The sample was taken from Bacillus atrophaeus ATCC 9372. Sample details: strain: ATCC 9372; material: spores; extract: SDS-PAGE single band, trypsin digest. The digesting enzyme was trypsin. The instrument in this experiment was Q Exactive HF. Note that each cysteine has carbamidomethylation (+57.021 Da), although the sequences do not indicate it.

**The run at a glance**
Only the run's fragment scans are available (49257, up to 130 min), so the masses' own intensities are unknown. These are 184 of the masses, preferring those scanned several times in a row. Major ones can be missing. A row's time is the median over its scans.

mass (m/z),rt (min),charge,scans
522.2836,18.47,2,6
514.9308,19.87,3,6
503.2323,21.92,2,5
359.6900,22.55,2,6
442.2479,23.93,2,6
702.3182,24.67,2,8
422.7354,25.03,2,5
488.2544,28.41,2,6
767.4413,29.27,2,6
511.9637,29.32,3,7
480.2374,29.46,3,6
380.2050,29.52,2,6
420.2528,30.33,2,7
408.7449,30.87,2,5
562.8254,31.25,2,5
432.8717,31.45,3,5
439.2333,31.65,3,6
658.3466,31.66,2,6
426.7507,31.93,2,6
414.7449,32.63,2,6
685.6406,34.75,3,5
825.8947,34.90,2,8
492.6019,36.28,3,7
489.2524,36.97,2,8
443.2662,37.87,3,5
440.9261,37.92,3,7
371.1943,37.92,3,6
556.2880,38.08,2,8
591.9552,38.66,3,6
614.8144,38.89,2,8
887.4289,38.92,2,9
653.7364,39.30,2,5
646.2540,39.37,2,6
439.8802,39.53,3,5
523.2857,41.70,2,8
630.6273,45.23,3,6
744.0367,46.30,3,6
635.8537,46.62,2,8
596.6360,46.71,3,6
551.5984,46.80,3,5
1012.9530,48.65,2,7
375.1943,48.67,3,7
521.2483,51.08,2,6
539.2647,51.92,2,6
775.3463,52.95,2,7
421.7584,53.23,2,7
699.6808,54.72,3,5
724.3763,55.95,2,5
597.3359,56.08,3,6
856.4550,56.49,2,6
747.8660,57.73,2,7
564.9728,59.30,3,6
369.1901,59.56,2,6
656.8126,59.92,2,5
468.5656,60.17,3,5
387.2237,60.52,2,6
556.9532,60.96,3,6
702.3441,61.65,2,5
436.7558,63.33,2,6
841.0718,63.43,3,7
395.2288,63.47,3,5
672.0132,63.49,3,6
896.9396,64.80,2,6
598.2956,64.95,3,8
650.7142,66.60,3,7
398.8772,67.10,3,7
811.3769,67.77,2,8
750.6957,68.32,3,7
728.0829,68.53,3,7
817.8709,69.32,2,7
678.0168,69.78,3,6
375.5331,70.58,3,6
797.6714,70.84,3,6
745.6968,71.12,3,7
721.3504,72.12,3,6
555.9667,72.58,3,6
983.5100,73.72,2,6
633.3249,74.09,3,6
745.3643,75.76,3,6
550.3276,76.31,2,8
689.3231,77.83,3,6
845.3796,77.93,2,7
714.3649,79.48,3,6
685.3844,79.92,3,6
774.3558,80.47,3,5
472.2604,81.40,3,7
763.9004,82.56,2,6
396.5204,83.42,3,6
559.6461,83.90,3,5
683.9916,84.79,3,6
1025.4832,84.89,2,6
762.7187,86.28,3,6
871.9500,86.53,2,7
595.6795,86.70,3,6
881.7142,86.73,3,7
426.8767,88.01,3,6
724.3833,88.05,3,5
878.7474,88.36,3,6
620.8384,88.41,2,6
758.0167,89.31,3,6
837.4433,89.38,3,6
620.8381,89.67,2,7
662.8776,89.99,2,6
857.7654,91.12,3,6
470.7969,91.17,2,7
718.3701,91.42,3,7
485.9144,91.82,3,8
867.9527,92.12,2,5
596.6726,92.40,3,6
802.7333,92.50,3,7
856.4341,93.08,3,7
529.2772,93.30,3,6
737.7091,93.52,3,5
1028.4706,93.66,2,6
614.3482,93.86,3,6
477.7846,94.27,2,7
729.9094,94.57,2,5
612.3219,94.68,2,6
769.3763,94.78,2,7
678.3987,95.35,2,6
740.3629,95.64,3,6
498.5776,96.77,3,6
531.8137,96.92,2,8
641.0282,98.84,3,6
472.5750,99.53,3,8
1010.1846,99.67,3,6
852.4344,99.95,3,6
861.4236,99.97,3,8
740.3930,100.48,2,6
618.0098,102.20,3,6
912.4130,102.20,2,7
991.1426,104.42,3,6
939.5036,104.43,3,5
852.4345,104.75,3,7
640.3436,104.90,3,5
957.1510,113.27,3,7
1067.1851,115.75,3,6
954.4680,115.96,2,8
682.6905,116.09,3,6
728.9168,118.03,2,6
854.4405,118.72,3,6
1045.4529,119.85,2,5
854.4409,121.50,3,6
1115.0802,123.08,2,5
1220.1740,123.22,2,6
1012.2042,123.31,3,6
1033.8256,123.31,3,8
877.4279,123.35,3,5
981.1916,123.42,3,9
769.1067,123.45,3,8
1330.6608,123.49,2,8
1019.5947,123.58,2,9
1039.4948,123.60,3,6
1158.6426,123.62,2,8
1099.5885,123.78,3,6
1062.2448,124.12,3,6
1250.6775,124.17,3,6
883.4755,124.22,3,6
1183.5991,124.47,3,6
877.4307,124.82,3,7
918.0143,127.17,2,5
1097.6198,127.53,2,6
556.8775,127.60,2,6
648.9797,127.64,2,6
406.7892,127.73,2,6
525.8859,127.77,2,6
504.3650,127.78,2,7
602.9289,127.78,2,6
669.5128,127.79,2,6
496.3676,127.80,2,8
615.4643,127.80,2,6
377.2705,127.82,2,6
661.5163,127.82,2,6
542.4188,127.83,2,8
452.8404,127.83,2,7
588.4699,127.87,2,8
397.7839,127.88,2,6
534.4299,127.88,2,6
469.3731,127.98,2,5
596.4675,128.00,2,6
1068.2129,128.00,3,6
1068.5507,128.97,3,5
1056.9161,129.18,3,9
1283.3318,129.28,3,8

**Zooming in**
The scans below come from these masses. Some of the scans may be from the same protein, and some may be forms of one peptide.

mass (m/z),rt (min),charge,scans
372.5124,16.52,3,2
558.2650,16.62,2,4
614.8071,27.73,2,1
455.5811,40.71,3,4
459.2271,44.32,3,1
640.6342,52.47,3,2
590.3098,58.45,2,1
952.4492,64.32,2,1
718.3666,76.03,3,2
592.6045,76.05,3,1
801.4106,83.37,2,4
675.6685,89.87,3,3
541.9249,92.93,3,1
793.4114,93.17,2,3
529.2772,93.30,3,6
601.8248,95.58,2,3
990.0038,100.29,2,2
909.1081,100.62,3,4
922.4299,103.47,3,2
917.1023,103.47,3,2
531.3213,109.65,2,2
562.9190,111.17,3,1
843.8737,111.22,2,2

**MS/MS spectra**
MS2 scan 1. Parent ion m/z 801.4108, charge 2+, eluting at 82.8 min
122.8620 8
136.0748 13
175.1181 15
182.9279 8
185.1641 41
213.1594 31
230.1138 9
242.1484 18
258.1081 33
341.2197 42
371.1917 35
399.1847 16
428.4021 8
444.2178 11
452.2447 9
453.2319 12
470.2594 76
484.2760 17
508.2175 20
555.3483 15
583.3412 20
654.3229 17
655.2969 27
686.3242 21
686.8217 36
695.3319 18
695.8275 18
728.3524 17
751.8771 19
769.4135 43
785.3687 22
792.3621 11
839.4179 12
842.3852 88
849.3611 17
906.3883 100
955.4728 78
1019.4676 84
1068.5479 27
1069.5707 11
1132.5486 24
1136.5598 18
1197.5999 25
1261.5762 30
Peaks accounted for:
906.39 → y8
842.39 → y8-CH4SO
1019.47 → y9
955.47 → y9-CH4SO
470.26 → b4
341.22 → b3
185.16 → a2
686.82 → y12-NH3^2
371.19 → int(LQE)
258.11 → int(QE)
213.16 → b2
1261.58 → y11
655.30 → y5
1197.60 → y11-CH4SO
1132.55 → y10
785.37 → y7-CH4SO
686.32 → y12-H2O^2
583.34 → b5
508.22 → y4
751.88 → y13^2
242.15 → int(LQ)
695.83 → y12^2 M+1
695.33 → y12^2
849.36 → y7
484.28 → int(LQEI)
175.12 → y1
555.35 → a5
453.23 → b4-NH3
444.22 → y4-CH4SO
230.11 → int(QE-CO)
452.24 → b4-H2O
Sequence: VLQEILGGHFGEM[+15.9949]R, 0.99
Source protein: CotJC protein (BATR1942_10415, A0ABM5LYM1)

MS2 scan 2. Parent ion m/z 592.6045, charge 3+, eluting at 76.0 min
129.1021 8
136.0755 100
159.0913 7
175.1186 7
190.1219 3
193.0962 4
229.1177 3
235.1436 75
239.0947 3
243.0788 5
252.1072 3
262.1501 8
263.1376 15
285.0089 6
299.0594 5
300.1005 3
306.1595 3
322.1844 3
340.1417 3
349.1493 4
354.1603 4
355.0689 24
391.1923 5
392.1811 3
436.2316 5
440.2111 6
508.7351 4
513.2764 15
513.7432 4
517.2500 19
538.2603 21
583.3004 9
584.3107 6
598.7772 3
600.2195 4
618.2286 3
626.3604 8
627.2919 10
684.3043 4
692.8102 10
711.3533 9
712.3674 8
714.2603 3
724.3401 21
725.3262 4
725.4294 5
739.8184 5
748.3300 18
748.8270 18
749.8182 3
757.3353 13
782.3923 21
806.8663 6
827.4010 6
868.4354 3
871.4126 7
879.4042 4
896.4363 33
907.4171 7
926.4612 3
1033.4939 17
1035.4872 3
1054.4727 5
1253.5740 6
Peaks accounted for:
136.08 → Y immonium
235.14 → a2
896.44 → y7
782.39 → y6
517.25 → y8^2
748.83 → y12-NH3^2
748.33 → y12-H2O^2
1033.49 → y8
263.14 → b2
757.34 → y12^2
627.29 → y10^2
692.81 → y11^2
711.35 → y5
583.30 → y4
175.12 → y1
440.21 → y7-NH3^2
806.87 → y13^2
1253.57 → y10
436.23 → y3
684.30 → y11-NH3^2
508.74 → y8-NH3^2
879.40 → y7-NH3
229.12 → int(VE)
598.78 → y9^2
252.11 → int(HN)
392.18 → b3
322.18 → y2
Sequence: YVEMGYHNAQFNFR, 0.99
Source protein: CotJC protein (BATR1942_10415, A0ABM5LYM1)

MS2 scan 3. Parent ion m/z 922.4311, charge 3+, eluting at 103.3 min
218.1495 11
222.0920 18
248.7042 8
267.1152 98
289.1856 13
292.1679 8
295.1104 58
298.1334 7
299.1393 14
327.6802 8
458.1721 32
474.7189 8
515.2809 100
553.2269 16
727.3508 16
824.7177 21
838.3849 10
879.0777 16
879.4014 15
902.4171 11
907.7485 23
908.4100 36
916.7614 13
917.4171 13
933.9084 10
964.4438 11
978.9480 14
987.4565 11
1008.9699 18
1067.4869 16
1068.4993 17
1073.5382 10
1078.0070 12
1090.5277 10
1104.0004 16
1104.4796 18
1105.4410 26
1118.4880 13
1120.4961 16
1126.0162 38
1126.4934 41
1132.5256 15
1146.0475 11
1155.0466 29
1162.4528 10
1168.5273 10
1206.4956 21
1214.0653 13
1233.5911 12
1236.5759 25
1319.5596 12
Peaks accounted for:
515.28 → y5
267.12 → a2
295.11 → b2
1126.02 → b18^2
458.17 → b3
1105.44 → y10
1206.50 → y11
1008.97 → y18^2
1068.50 → b17^2
727.35 → y7
553.23 → y10^2
1120.50 → b8
289.19 → y3
916.76 → precursor-NH3^3
1233.59 → b9
218.15 → y2
1146.05 → y20-NH3^2
838.38 → y8-NH3
Sequence: MYYYKEELINVITPDQPDPEAAK and a potassium ion in place of a proton (+37.956 Da), position not fixed by the fragments, 0.90
Source protein: CotJC protein (BATR1942_10415, A0ABM5LYM1)

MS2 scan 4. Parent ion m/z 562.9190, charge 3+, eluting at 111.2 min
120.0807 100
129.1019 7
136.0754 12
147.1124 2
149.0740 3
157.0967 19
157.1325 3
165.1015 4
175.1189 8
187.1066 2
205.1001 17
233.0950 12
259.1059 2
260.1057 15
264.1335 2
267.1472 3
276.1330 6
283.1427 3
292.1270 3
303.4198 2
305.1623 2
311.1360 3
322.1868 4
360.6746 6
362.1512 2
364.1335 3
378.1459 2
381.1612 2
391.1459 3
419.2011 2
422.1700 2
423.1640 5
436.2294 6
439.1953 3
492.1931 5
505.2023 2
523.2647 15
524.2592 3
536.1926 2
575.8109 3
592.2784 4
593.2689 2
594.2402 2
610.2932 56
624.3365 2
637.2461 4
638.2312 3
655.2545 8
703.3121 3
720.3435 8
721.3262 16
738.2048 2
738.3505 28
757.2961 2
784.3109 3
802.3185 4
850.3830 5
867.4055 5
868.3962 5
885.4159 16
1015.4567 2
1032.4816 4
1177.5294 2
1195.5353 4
Peaks accounted for:
120.08 → F immonium
610.29 → y5
738.35 → y6
205.10 → a2
885.42 → y7
721.33 → y6-NH3
260.11 → int(MQ)
523.26 → y4
233.10 → b2
136.08 → Y immonium
175.12 → y1
655.25 → b5
720.34 → y6-H2O
276.13 → int(FQ)
360.67 → y6-H2O^2
436.23 → y3
868.40 → y7-NH3
867.41 → y7-H2O
492.19 → b4
322.19 → y2
1195.54 → y9
637.25 → b5-H2O
592.28 → y5-H2O
1032.48 → y8
802.32 → b6
784.31 → b6-H2O
292.13 → int(QY)
283.14 → int(YF-CO)
364.13 → b3
391.15 → int(MMQ)
638.23 → b5-NH3
439.20 → int(QYF)
311.14 → int(YF)
419.20 → y3-NH3
593.27 → y5-NH3
305.16 → y2-NH3
1177.53 → y9-H2O
1015.46 → y8-NH3
264.13 → int(QY-CO)
Sequence: TMMQYFFQSSNFR, 0.99
Source protein: CotJC protein (BATR1942_10415, A0ABM5LYM1)

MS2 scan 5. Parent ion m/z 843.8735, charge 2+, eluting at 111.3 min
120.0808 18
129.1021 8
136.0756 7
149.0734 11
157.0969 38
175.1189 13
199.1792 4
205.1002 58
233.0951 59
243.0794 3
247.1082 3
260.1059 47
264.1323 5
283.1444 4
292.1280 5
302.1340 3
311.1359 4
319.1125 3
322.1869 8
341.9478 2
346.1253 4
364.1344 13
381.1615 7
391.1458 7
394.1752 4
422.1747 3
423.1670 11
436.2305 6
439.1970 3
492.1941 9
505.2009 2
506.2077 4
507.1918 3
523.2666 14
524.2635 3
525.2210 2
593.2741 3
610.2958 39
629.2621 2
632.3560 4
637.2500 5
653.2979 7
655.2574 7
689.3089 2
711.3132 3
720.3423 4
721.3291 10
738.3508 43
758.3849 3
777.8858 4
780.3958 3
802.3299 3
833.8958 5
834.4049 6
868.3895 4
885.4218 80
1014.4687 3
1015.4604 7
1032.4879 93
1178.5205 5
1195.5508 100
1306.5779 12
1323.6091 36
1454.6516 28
The same neutral mass as scan 4, in a different charge state and at about the same time. Recurring here: that scan's y2, y3, y4, y5, y6, y7, y8 and y9.
Peaks accounted for:
1195.55 → y9
1032.49 → y8
885.42 → y7
233.10 → b2
205.10 → a2
260.11 → int(MQ)
738.35 → y6
610.30 → y5
1323.61 → y10
1454.65 → y11
120.08 → F immonium
523.27 → y4
175.12 → y1
364.13 → b3
1306.58 → y10-NH3
423.17 → int(MQY)
721.33 → y6-NH3
492.19 → b4
322.19 → y2
136.08 → Y immonium
653.30 → y10-H2O^2
655.26 → b5
1015.46 → y8-NH3
391.15 → int(MMQ)
436.23 → y3
264.13 → int(QY-CO)
292.13 → int(QY)
637.25 → b5-H2O
1178.52 → y9-NH3
868.39 → y7-NH3
346.13 → b3-H2O
720.34 → y6-H2O
283.14 → int(YF-CO)
311.14 → int(YF)
439.20 → int(QYF)
802.33 → b6
Sequence: TMMQYFFQSSNFR, 0.99
Source protein: CotJC protein (BATR1942_10415, A0ABM5LYM1)

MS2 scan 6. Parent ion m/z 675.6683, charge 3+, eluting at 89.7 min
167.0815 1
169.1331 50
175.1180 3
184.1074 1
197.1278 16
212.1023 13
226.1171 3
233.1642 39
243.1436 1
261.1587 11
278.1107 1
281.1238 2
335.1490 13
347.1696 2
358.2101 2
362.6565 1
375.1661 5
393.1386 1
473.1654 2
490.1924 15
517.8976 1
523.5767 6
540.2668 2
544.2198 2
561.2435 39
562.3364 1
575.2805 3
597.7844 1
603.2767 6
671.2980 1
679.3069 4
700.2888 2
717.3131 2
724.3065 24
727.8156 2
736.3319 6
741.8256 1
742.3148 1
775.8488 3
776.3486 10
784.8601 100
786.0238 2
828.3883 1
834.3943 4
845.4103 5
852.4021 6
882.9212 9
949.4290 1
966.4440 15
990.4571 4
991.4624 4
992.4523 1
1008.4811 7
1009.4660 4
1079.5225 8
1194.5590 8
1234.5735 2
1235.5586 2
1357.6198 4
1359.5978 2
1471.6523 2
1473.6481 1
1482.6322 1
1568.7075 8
Peaks accounted for:
784.86 → y12^2
169.13 → int(PV-CO)
561.24 → y4
233.16 → a2
724.31 → y5
197.13 → int(PV)
490.19 → int(PNYD)
966.44 → y7
335.15 → y2
212.10 → int(PN)
261.16 → b2
776.35 → y12-NH3^2
882.92 → y14^2
1079.52 → y8
1194.56 → y9
1568.71 → y12
852.40 → y6
603.28 → int(PNYDI)
736.33 → y11^2
375.17 → int(PNY)
834.39 → y13^2
679.31 → y10^2
1357.62 → y10
175.12 → y1
775.85 → y12-H2O^2
1471.65 → y11
540.27 → y8^2
544.22 → y4-NH3
281.12 → y4^2
717.31 → int(PNYDIN)
358.21 → b3
727.82 → y11-NH3^2
362.66 → y5^2
597.78 → y9^2
243.14 → int(NK)
278.11 → int(NY)
184.11 → int(PN-CO)
393.14 → int(NYD)
Sequence: LFPVPNYDINKYPECR, 0.99
Source protein: CotJC protein (BATR1942_10415, A0ABM5LYM1)

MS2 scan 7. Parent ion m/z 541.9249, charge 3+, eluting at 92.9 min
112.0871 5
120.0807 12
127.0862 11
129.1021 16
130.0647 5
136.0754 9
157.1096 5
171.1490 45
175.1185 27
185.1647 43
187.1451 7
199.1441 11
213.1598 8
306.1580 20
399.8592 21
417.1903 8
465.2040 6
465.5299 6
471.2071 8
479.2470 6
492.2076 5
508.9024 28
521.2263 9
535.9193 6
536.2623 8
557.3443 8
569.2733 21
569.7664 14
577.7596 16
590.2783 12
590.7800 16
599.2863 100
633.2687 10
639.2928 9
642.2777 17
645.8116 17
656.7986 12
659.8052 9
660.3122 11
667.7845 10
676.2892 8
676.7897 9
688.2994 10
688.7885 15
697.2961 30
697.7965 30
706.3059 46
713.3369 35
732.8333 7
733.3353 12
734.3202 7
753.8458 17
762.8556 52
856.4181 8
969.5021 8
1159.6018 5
Peaks accounted for: no ion series assigned
Sequence: no confident match

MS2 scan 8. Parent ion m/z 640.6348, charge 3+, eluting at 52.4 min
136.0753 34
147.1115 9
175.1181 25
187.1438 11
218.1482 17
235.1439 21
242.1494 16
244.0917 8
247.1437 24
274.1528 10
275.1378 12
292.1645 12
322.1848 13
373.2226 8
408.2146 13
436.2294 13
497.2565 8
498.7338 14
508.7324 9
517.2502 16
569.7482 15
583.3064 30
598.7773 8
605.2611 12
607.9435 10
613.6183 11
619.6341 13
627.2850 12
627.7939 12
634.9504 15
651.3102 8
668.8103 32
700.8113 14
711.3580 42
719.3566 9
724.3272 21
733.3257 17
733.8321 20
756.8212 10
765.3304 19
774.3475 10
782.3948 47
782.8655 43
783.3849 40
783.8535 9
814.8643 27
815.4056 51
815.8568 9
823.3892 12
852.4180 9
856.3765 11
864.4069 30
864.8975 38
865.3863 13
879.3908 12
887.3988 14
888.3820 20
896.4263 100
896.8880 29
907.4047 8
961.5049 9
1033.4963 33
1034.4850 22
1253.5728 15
Compared with scan 2, this peptide measures about 144.09 Da heavier. Shared peaks include that scan's y5, y6, y7, y8, y8^2, y9^2, y10 and y10^2.
Peaks accounted for:
896.43 → y7
782.39 → y6
782.87 → y13-CH4SO^2
711.36 → y5
136.08 → Y immonium
1033.50 → y8
668.81 → y11-CH4SO^2
583.31 → y4
814.86 → y13^2
175.12 → y1
724.33 → b6
733.83 → b12-H2O^2
765.33 → y12^2
517.25 → y8^2
1253.57 → y10
569.75 → b9^2
634.95 → precursor-NH3^3
887.40 → b7
700.81 → y11^2
322.18 → y2
436.23 → y3
627.29 → y10^2
292.16 → b2
275.14 → b2-NH3
605.26 → b10^2
274.15 → b2-H2O
756.82 → y12-NH3^2
508.73 → y8-NH3^2
373.22 → b3-H2O
598.78 → y9^2
Sequence: KYVEM[+15.9949]GYHNAQFNFR, 0.99
Source protein: CotJC protein (BATR1942_10415, A0ABM5LYM1)

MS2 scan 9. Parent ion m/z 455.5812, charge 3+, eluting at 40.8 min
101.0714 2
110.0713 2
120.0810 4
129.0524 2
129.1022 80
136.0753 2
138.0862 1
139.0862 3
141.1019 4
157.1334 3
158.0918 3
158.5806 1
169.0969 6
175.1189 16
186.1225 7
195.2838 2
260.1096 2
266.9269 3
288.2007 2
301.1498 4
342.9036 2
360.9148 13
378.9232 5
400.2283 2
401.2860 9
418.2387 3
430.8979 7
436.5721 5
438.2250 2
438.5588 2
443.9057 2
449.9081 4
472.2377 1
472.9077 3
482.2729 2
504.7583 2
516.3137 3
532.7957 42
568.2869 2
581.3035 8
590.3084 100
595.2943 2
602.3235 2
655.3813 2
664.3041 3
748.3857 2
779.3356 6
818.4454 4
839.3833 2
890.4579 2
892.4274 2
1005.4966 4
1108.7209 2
Peaks accounted for:
590.31 → y9^2
532.80 → y8^2
175.12 → y1
401.29 → y3
581.30 → y9-H2O^2
186.12 → b2
169.10 → b2-NH3
436.57 → y10^3
449.91 → precursor-NH3^3
301.15 → b3
818.45 → y6-NH3
516.31 → y4
158.09 → y1-NH3
418.24 → y6^2
482.27 → y7^2
655.38 → y5-NH3
101.07 → Q immonium
288.20 → y2
136.08 → Y immonium
Sequence: GKDTQYRDLLR, 0.99
Source protein: CotJC protein (BATR1942_10415, A0ABM5LYM1)

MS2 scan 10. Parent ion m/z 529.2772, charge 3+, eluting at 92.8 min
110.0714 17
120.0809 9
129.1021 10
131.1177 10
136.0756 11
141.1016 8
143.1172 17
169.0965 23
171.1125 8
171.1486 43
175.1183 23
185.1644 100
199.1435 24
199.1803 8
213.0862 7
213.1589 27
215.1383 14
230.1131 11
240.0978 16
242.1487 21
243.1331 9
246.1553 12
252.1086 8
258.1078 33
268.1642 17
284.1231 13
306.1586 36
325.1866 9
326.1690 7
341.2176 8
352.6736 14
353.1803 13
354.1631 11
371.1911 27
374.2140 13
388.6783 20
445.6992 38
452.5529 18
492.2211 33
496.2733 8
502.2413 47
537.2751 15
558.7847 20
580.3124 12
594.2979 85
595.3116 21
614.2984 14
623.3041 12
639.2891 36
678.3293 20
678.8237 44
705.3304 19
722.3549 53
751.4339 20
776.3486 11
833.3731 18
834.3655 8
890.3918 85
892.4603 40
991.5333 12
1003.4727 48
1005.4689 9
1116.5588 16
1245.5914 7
Compared with scan 1, the neutral mass is about 16.00 Da lighter. The peaks in common include that scan's b2, b3 and y1. Shifted by that mass: that scan's y4 to 492.22, y5 to 639.29, y7 to 833.37, y8 to 890.39, y9 to 1003.47.
Peaks accounted for:
185.16 → a2
890.39 → y8
1003.47 → y9
502.24 → y9^2
678.82 → y12-NH3^2
445.70 → y8^2
639.29 → y5
306.16 → y2
492.22 → y4
258.11 → int(QE)
213.16 → b2
371.19 → int(LQE)
175.12 → y1
242.15 → int(LQ)
678.33 → y12-H2O^2
558.78 → y10^2
388.68 → y6^2
833.37 → y7
110.07 → H immonium
143.12 → int(LG-CO)
240.10 → int(QE-H2O)
1116.56 → y10
614.30 → y11-H2O^2
215.14 → int(EI-CO)
353.18 → int(LQE-H2O)
623.30 → y11^2
776.35 → y6
230.11 → int(QE-CO)
243.13 → int(EI)
120.08 → F immonium
171.11 → int(LG)
252.11 → int(GGH)
341.22 → b3
1245.59 → y11
Sequence: VLQEILGGHFGEMR, 0.99
Source protein: CotJC protein (BATR1942_10415, A0ABM5LYM1)
Another precursor seems to contribute: VVIDPAVGLQGYQAR, 3+, precursor 529.30. Ions: b2 199.14, y2 246.16, y3 374.21, y4 537.28, y5 594.30, y6 722.35, b8 751.43, y8 892.46, y9 991.53

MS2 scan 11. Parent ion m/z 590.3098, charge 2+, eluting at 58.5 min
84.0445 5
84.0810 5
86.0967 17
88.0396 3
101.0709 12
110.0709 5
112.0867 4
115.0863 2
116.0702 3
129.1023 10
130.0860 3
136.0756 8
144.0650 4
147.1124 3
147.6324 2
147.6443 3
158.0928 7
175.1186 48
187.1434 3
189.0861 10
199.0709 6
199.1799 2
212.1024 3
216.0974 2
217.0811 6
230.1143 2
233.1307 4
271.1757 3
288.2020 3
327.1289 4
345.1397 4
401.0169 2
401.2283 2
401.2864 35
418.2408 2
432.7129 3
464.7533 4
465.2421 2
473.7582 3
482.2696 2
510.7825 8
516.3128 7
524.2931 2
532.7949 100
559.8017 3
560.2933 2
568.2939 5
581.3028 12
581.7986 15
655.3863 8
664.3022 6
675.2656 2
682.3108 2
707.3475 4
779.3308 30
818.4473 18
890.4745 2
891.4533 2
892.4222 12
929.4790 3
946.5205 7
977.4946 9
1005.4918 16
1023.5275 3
Against scan 9, this peptide measures about 185.12 Da lighter. The peaks in common include scan 9's y1, y2, y3, y4, y6^2, y7^2 and y8^2.
Peaks accounted for:
532.79 → y8^2
175.12 → y1
401.29 → y3
779.33 → b6
818.45 → y6-NH3
86.10 → L/I immonium
1005.49 → b8
581.80 → precursor-NH3^2
581.30 → precursor-H2O^2
101.07 → Q immonium
892.42 → b7
189.09 → a2
655.39 → y5-NH3
136.08 → Y immonium
516.31 → y4
158.09 → y1-NH3
199.07 → b2-H2O
217.08 → b2
664.30 → b5
84.04 → Q-NH3 immonium
345.14 → b3
112.09 → R-NH3 immonium
327.13 → b3-H2O
288.20 → y2
271.18 → y2-NH3
473.76 → y7-NH3^2
88.04 → a1
212.10 → int(TQ-H2O)
482.27 → y7^2
230.11 → int(TQ)
418.24 → y6^2
Sequence: DTQYRDLLR, 0.99
Source protein: CotJC protein (BATR1942_10415, A0ABM5LYM1)

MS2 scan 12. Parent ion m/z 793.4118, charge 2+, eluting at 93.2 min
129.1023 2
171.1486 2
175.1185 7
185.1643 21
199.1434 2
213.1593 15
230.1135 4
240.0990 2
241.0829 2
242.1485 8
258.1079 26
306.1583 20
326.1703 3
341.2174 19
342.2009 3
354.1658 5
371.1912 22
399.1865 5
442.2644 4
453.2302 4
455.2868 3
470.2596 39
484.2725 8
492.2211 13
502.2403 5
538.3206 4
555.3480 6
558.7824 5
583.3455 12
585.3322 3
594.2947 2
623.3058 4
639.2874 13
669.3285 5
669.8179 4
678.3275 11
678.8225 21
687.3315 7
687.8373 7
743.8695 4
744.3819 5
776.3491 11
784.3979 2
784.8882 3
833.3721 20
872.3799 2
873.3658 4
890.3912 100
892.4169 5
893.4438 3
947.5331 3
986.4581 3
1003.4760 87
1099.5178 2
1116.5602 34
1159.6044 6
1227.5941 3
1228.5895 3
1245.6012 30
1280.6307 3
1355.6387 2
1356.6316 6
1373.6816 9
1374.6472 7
Same neutral mass as scan 10, in a different charge state and at about the same time. Shared peaks include scan 10's y7, y8, y9, y9^2, y10, y10^2, y11 and y11^2.
Peaks accounted for:
890.39 → y8
1003.48 → y9
470.26 → b4
1116.56 → y10
1245.60 → y11
258.11 → int(QE)
371.19 → int(LQE)
678.82 → y12-NH3^2
185.16 → a2
833.37 → y7
306.16 → y2
341.22 → b3
213.16 → b2
492.22 → y4
639.29 → y5
583.35 → b5
776.35 → y6
678.33 → y12-H2O^2
242.15 → int(LQ)
484.27 → int(LQEI)
687.84 → y12^2 M+1
687.33 → y12^2
175.12 → y1
555.35 → a5
1356.63 → y12-NH3
502.24 → y9^2
558.78 → y10^2
230.11 → int(QE-CO)
442.26 → a4
743.87 → y13^2
623.31 → y11^2
453.23 → b4-NH3
873.37 → y8-NH3
1228.59 → y11-H2O M+1
1227.59 → y11-H2O
947.53 → b9
784.40 → precursor-H2O^2
1355.64 → y12-H2O
872.38 → y8-H2O
240.10 → int(QE-H2O)
Sequence: VLQEILGGHFGEMR, 0.99
Source protein: CotJC protein (BATR1942_10415, A0ABM5LYM1)

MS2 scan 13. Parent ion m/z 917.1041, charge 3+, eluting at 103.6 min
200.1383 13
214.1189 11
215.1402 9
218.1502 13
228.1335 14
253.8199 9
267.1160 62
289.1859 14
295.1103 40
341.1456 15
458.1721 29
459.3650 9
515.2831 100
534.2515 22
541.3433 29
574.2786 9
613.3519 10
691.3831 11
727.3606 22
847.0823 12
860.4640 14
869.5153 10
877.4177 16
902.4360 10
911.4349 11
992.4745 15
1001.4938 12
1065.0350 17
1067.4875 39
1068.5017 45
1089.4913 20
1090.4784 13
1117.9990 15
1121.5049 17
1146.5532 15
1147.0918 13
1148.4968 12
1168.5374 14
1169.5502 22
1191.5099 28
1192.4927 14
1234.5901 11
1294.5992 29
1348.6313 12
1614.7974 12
Peaks accounted for:
515.28 → y5
267.12 → a2
295.11 → b2
1067.49 → y10
458.17 → b3
727.36 → y7
534.25 → y10^2
1065.04 → y19^2
341.15 → int(PDQ)
1146.55 → y20^2
992.47 → y18-NH3^2
1118.00 → b18^2
289.19 → y3
1168.54 → y11
228.13 → int(IN)
218.15 → y2
200.14 → y2-H2O
214.12 → int(NV)
911.43 → precursor-NH3^3
215.14 → int(IT)
Sequence: MYYYKEELINVITPDQPDPEAAK, carrying a sodium ion in place of a proton (+21.982 Da) at an undetermined site, 0.40
Source protein: CotJC protein (BATR1942_10415, A0ABM5LYM1), if the peptide is right

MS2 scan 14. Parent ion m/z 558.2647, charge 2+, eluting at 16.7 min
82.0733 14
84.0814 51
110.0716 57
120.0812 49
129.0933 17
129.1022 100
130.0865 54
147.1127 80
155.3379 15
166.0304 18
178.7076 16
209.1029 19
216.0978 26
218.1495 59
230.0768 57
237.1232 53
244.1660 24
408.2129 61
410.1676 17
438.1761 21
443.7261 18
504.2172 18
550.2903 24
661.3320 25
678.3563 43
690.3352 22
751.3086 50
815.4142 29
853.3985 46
Peaks accounted for:
129.10 → y1-H2O
147.11 → y1
408.21 → y7^2
218.15 → y2
110.07 → H immonium
230.08 → b2
130.09 → y1-NH3
84.08 → K-NH3 immonium
751.31 → b7
120.08 → F immonium
678.36 → y6
815.41 → y7
661.33 → y6-NH3
550.29 → y5
438.18 → b4
209.10 → int(AH)
443.73 → y8^2
Sequence: DNAHQNAFAK, 0.99
Source protein: CotJC protein (BATR1942_10415, A0ABM5LYM1)

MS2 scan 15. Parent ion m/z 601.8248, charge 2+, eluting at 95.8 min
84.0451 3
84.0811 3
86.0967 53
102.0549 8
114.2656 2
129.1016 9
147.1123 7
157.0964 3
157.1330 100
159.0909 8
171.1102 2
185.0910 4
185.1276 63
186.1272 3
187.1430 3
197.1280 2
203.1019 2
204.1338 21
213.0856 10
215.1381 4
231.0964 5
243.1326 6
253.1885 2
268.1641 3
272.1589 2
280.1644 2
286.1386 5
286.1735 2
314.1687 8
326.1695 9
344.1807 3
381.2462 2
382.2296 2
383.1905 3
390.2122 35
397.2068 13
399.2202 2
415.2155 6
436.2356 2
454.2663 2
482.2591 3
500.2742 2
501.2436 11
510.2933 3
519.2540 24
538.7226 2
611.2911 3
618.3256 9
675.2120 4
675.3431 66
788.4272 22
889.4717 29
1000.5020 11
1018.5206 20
Peaks accounted for:
157.13 → a2
675.34 → y6
185.13 → b2
86.10 → L/I immonium
390.21 → y3
889.47 → y8
519.25 → y4
788.43 → y7
204.13 → y2
1018.52 → y9
397.21 → b4-H2O
501.24 → y4-H2O
1000.50 → y9-H2O
213.09 → int(ET-H2O)
326.17 → int(LET-H2O)
618.33 → y5
129.10 → y1-H2O
314.17 → b3
159.09 → W immonium
102.05 → E immonium
147.11 → y1
415.22 → b4
243.13 → int(LE)
286.14 → int(GVE)
231.10 → int(ET)
215.14 → int(TL)
157.10 → int(GV)
344.18 → int(LET)
510.29 → b5-H2O
84.08 → K-NH3 immonium
84.05 → E-H2O immonium
187.14 → int(TL-CO)
197.13 → int(TL-H2O)
203.10 → int(ET-CO)
399.22 → int(LGVE)
286.17 → a3
272.16 → int(TLG)
436.24 → y8-H2O^2
171.11 → int(LG)
Sequence: ALETLGVEWGK, 0.99
Source protein: CotJC protein (BATR1942_10415, A0ABM5LYM1)

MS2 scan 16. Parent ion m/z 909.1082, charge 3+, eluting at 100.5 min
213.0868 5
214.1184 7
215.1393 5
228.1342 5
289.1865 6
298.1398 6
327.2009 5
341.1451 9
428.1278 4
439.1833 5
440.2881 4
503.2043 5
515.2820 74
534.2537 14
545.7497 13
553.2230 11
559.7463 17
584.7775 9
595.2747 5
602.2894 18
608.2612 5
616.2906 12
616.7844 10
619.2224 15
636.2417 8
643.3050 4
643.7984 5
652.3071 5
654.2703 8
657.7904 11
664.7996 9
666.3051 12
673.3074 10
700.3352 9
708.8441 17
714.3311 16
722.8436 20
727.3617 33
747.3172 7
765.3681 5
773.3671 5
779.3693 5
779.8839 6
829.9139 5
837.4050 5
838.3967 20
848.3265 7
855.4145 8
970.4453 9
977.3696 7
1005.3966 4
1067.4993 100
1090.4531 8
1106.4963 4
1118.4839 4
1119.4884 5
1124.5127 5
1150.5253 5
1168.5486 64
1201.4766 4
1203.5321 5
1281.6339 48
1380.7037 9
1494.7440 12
Peaks accounted for:
1067.50 → y10
515.28 → y5
1168.55 → y11
1281.63 → y12
727.36 → y7
722.84 → b11^2
838.40 → y8-NH3
559.75 → b8^2
714.33 → b11-NH3^2
619.22 → b4-H2O
534.25 → y10^2
1494.74 → y14
616.29 → b9^2
553.22 → int(PDQPD)
673.31 → b10^2
341.15 → int(PDQ)
664.80 → b10-NH3^2
1380.70 → y13
584.78 → y11^2
970.45 → y9
855.41 → y8
214.12 → int(NV)
747.32 → b5-H2O
298.14 → int(PEA)
289.19 → y3
829.91 → b13^2
327.20 → int(INV)
213.09 → int(PD)
503.20 → b7^2
439.18 → int(PDPE)
215.14 → int(IT)
837.41 → y8-H2O
228.13 → int(IN)
1119.49 → b8 M+1
1118.48 → b8
1005.40 → b7
440.29 → int(LINV)
Sequence: M[+15.9949]YYYKE[-18.0106]ELINVITPDQPDPEAAK, 0.30 / M[+15.9949]YYYKEE[-18.0106]LINVITPDQPDPEAAK, 0.30
The peaks do not settle the modification site.
Source protein: CotJC protein (BATR1942_10415, A0ABM5LYM1), if the peptide is right

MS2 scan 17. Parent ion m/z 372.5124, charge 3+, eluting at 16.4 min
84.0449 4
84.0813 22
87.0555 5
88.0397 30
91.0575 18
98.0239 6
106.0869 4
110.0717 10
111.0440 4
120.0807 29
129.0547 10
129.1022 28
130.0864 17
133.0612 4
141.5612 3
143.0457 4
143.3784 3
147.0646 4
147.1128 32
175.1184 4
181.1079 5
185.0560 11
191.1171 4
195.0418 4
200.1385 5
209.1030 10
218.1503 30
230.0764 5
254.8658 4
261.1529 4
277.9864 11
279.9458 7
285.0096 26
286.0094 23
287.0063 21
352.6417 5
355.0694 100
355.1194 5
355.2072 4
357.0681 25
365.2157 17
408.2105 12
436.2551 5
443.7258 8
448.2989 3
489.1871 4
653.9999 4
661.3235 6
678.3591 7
The same neutral mass as scan 14, in a different charge state and at about the same time. The peaks in common include that scan's b2, y1, y2, y6, y7^2 and y8^2.
Peaks accounted for:
147.11 → y1
88.04 → a1
218.15 → y2
120.08 → F immonium
129.10 → y1-H2O
84.08 → K-NH3 immonium
130.09 → y1-NH3
365.22 → y3
408.21 → y7^2
110.07 → H immonium
443.73 → y8^2
678.36 → y6
661.32 → y6-NH3
436.26 → y4
230.08 → b2
200.14 → y2-H2O
87.06 → N immonium
84.04 → Q-NH3 immonium
Sequence: DNAHQNAFAK, 0.99
Source protein: CotJC protein (BATR1942_10415, A0ABM5LYM1)

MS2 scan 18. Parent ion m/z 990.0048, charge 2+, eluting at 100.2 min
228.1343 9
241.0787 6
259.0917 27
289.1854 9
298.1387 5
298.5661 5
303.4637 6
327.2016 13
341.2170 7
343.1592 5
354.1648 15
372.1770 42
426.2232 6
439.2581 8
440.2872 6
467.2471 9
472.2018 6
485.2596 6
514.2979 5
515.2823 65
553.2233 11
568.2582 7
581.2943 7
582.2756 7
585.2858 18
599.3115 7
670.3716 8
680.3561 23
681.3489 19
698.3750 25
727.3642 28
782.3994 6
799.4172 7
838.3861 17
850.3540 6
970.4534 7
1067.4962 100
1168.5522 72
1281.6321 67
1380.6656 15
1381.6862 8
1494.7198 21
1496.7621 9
Compared with scan 3, this peptide measures about 786.28 Da lighter. The peaks in common include scan 3's y3, y5 and y7.
Peaks accounted for:
1067.50 → y10
1168.55 → y11
1281.63 → y12
515.28 → y5
372.18 → b3
727.36 → y7
259.09 → b2
698.38 → b6
680.36 → b6-H2O
1494.72 → y14
681.35 → b6-NH3
838.39 → y8-NH3
354.16 → b3-H2O
327.20 → int(INV)
553.22 → int(PDQPD)
467.25 → b4-H2O
228.13 → int(IN)
289.19 → y3
970.45 → y9
599.31 → b5
582.28 → b5-NH3
341.22 → int(LIN)
581.29 → b5-H2O
440.29 → int(LINV)
241.08 → b2-H2O
485.26 → b4
298.14 → int(PEA)
Sequence: EELINVITPDQPDPEAAK, 0.99
Source protein: CotJC protein (BATR1942_10415, A0ABM5LYM1)

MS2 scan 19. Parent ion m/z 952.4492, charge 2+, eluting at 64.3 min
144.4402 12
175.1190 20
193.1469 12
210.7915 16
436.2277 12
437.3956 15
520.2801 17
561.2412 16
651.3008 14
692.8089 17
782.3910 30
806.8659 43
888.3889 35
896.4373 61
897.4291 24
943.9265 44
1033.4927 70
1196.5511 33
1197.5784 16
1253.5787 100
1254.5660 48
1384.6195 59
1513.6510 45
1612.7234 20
Relative to scan 8, this peptide measures about 16.00 Da lighter. Shared peaks include that scan's y1, y3, y6, y7, y8 and y10. Shifted by that mass, divided by the ion's charge: that scan's y11^2 to 692.81, y13^2 to 806.87.
Peaks accounted for:
1253.58 → y10
1033.49 → y8
896.44 → y7
1384.62 → y11
1513.65 → y12
943.93 → precursor-NH3^2
806.87 → y13^2
888.39 → y14^2
1196.55 → y9
782.39 → y6
175.12 → y1
1612.72 → y13
520.28 → b4
692.81 → y11^2
436.23 → y3
Sequence: KYVEMGYHNAQFNFR, 0.99
Source protein: CotJC protein (BATR1942_10415, A0ABM5LYM1)

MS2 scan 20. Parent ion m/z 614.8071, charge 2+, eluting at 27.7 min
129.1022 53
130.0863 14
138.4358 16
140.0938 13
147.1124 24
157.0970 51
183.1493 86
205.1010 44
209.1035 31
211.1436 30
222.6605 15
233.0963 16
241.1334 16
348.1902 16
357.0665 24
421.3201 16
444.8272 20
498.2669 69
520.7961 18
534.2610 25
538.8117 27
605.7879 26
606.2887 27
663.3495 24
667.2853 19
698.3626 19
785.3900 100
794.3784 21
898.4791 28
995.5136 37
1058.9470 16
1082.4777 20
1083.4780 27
Peaks accounted for:
785.39 → y9
498.27 → y11^2
129.10 → y1-H2O
205.10 → a2
995.51 → y11
898.48 → y10
606.29 → precursor-NH3^2 M+1
605.79 → precursor-NH3^2
147.11 → y1
698.36 → y8
348.19 → y4
233.10 → b2
130.09 → y1-NH3
Sequence: TMPISGGHVGGSK with an M+1 precursor, 0.85
Source protein: Glycerol-3-phosphate dehydrogenase (BATR1942_02250, A0ABM5LUL1)

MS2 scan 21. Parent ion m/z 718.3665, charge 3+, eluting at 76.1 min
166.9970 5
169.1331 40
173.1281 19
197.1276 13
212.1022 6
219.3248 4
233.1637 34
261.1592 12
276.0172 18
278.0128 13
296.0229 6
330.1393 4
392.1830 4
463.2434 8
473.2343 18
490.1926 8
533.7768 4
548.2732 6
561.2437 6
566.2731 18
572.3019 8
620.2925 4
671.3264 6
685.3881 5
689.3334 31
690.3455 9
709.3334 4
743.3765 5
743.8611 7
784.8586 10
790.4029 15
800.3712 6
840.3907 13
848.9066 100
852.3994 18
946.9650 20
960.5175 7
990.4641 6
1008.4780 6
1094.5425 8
Compared with scan 6, this peptide measures about 128.09 Da heavier. The peaks in common include scan 6's b2. Moved by the same mass, divided by the ion's charge: that scan's y2 to 463.24 (y3 here), y4 to 689.33 (y5 here), y5 to 852.40 (y6 here), y7 to 1094.54 (y8 here), y11^2 to 800.37 (y12^2 here).
Peaks accounted for:
848.91 → y13^2
169.13 → int(PV-CO)
233.16 → a2
689.33 → y5
946.97 → y15^2
852.40 → y6
840.39 → y13-NH3^2
197.13 → int(PV)
261.16 → b2
1094.54 → y8
490.19 → int(PNYD)
463.24 → y3
800.37 → y12^2
671.33 → y5-H2O
212.10 → int(PN)
392.18 → int(YDI)
Sequence: LFPVPNYDINKYPECRK, 0.90
Source protein: CotJC protein (BATR1942_10415, A0ABM5LYM1)

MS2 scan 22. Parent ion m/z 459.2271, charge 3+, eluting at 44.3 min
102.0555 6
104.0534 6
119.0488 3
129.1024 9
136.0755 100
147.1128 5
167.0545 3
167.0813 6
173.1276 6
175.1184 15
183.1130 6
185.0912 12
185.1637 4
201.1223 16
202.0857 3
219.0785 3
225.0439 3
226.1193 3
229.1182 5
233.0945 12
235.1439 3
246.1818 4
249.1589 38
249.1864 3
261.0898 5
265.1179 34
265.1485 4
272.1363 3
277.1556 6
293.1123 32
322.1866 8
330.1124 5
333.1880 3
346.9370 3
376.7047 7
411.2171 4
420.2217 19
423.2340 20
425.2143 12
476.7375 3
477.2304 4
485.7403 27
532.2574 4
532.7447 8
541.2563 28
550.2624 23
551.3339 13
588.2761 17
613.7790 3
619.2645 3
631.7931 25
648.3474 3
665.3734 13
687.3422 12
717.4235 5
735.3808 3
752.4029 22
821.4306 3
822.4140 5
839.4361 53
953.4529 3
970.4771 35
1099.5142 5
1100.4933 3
Peaks accounted for:
136.08 → Y immonium
839.44 → y7
249.16 → a2
970.48 → y8
265.12 → int(YE-CO)
293.11 → int(YE)
541.26 → y9-H2O^2
485.74 → y8^2
631.79 → y10^2
550.26 → y9^2
752.40 → y6
423.23 → y3
420.22 → y7^2
175.12 → y1
665.37 → y5
551.33 → y4
233.09 → int(EM-CO)
322.19 → y2
376.70 → y6^2
104.05 → M immonium
102.06 → E immonium
277.16 → b2
261.09 → int(EM)
1099.51 → y9
822.41 → y7-NH3
411.22 → y7-H2O^2
219.08 → int(MS)
648.35 → y5-NH3
735.38 → y6-NH3
821.43 → y7-H2O
476.74 → y8-H2O^2
333.19 → y5^2
Sequence: IYEMSSNKTFR, 0.99
Source protein: CotJC protein (BATR1942_10415, A0ABM5LYM1)

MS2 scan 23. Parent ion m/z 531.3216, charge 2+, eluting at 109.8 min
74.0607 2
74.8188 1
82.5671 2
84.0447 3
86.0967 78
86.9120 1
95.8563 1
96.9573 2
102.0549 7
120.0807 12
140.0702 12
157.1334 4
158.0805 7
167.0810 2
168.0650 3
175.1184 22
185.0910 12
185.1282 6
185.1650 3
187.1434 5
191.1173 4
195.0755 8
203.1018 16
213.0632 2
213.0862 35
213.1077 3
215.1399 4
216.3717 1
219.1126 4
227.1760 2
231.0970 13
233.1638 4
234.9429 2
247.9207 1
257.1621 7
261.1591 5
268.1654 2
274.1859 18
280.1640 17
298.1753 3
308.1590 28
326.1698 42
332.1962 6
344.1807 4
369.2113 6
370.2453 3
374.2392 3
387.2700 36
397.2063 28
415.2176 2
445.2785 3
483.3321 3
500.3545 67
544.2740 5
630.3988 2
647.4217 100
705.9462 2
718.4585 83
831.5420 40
Peaks accounted for:
647.42 → y5
718.46 → y6
86.10 → L/I immonium
500.35 → y4
326.17 → b3-H2O
831.54 → y7
387.27 → y3
213.09 → b2-H2O
397.21 → b4-H2O
175.12 → y1
274.19 → y2
203.10 → a2
231.10 → b2
120.08 → F immonium
257.16 → y2-NH3
102.05 → a1
185.13 → int(LA)
332.20 → int(LAF)
187.14 → int(TL-CO)
261.16 → int(FL)
544.27 → b5-H2O
344.18 → b3
191.12 → int(AF-CO)
233.16 → int(FL-CO)
157.13 → int(LA-CO)
219.11 → int(AF)
215.14 → int(TL)
445.28 → int(LAFL)
84.04 → E-H2O immonium
483.33 → y4-NH3
370.25 → y3-NH3
74.06 → T immonium
415.22 → b4
227.18 → int(LI)
630.40 → y5-NH3
Sequence: ETLAFLIVR, 0.99
Source protein: CotJC protein (BATR1942_10415, A0ABM5LYM1)

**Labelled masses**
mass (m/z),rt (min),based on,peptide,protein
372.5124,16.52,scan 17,DNAHQNAFAK,CotJC protein (A0ABM5LYM1)
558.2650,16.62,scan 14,DNAHQNAFAK,CotJC protein (A0ABM5LYM1)
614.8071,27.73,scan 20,TMPISGGHVGGSK with an M+1 precursor,Glycerol-3-phosphate dehydrogenase (A0ABM5LUL1)
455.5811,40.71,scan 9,GKDTQYRDLLR,CotJC protein (A0ABM5LYM1)
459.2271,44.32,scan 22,IYEMSSNKTFR,CotJC protein (A0ABM5LYM1)
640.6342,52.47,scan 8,KYVEM[+15.9949]GYHNAQFNFR,CotJC protein (A0ABM5LYM1)
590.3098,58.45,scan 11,DTQYRDLLR,CotJC protein (A0ABM5LYM1)
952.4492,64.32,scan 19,KYVEMGYHNAQFNFR,CotJC protein (A0ABM5LYM1)
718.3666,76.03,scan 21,LFPVPNYDINKYPECRK,CotJC protein (A0ABM5LYM1)
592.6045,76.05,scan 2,YVEMGYHNAQFNFR,CotJC protein (A0ABM5LYM1)
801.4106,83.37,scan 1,VLQEILGGHFGEM[+15.9949]R,CotJC protein (A0ABM5LYM1)
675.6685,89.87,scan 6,LFPVPNYDINKYPECR,CotJC protein (A0ABM5LYM1)
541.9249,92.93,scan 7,unknown,-
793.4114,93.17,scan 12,VLQEILGGHFGEMR,CotJC protein (A0ABM5LYM1)
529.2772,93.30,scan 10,VLQEILGGHFGEMR,CotJC protein (A0ABM5LYM1)
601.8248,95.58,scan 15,ALETLGVEWGK,CotJC protein (A0ABM5LYM1)
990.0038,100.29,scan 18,EELINVITPDQPDPEAAK,CotJC protein (A0ABM5LYM1)
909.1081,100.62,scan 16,M[+15.9949]YYYKE[-18.0106]ELINVITPDQPDPEAAK (only a guess),"CotJC protein (A0ABM5LYM1), if the peptide is right"
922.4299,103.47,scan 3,"MYYYKEELINVITPDQPDPEAAK and a potassium ion in place of a proton (+37.956 Da), position not fixed by the fragments",CotJC protein (A0ABM5LYM1)
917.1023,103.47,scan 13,"MYYYKEELINVITPDQPDPEAAK plus a sodium ion in place of a proton (+21.982 Da), site not determined (only a guess)","CotJC protein (A0ABM5LYM1), if the peptide is right"
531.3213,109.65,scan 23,ETLAFLIVR,CotJC protein (A0ABM5LYM1)
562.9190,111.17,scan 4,TMMQYFFQSSNFR,CotJC protein (A0ABM5LYM1)
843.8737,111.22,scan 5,TMMQYFFQSSNFR,CotJC protein (A0ABM5LYM1)

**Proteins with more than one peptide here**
- Scans 1, 2, 3, 4, 5, 6, 8, 9, 10, 11, 12, 14, 15, 17, 18, 19, 21, 22 and 23: 14 peptides of CotJC protein (BATR1942_10415, A0ABM5LYM1). These scans cover residues 1-61 and 162-233 of its 285 residues. Scans 13 and 16 may belong here too.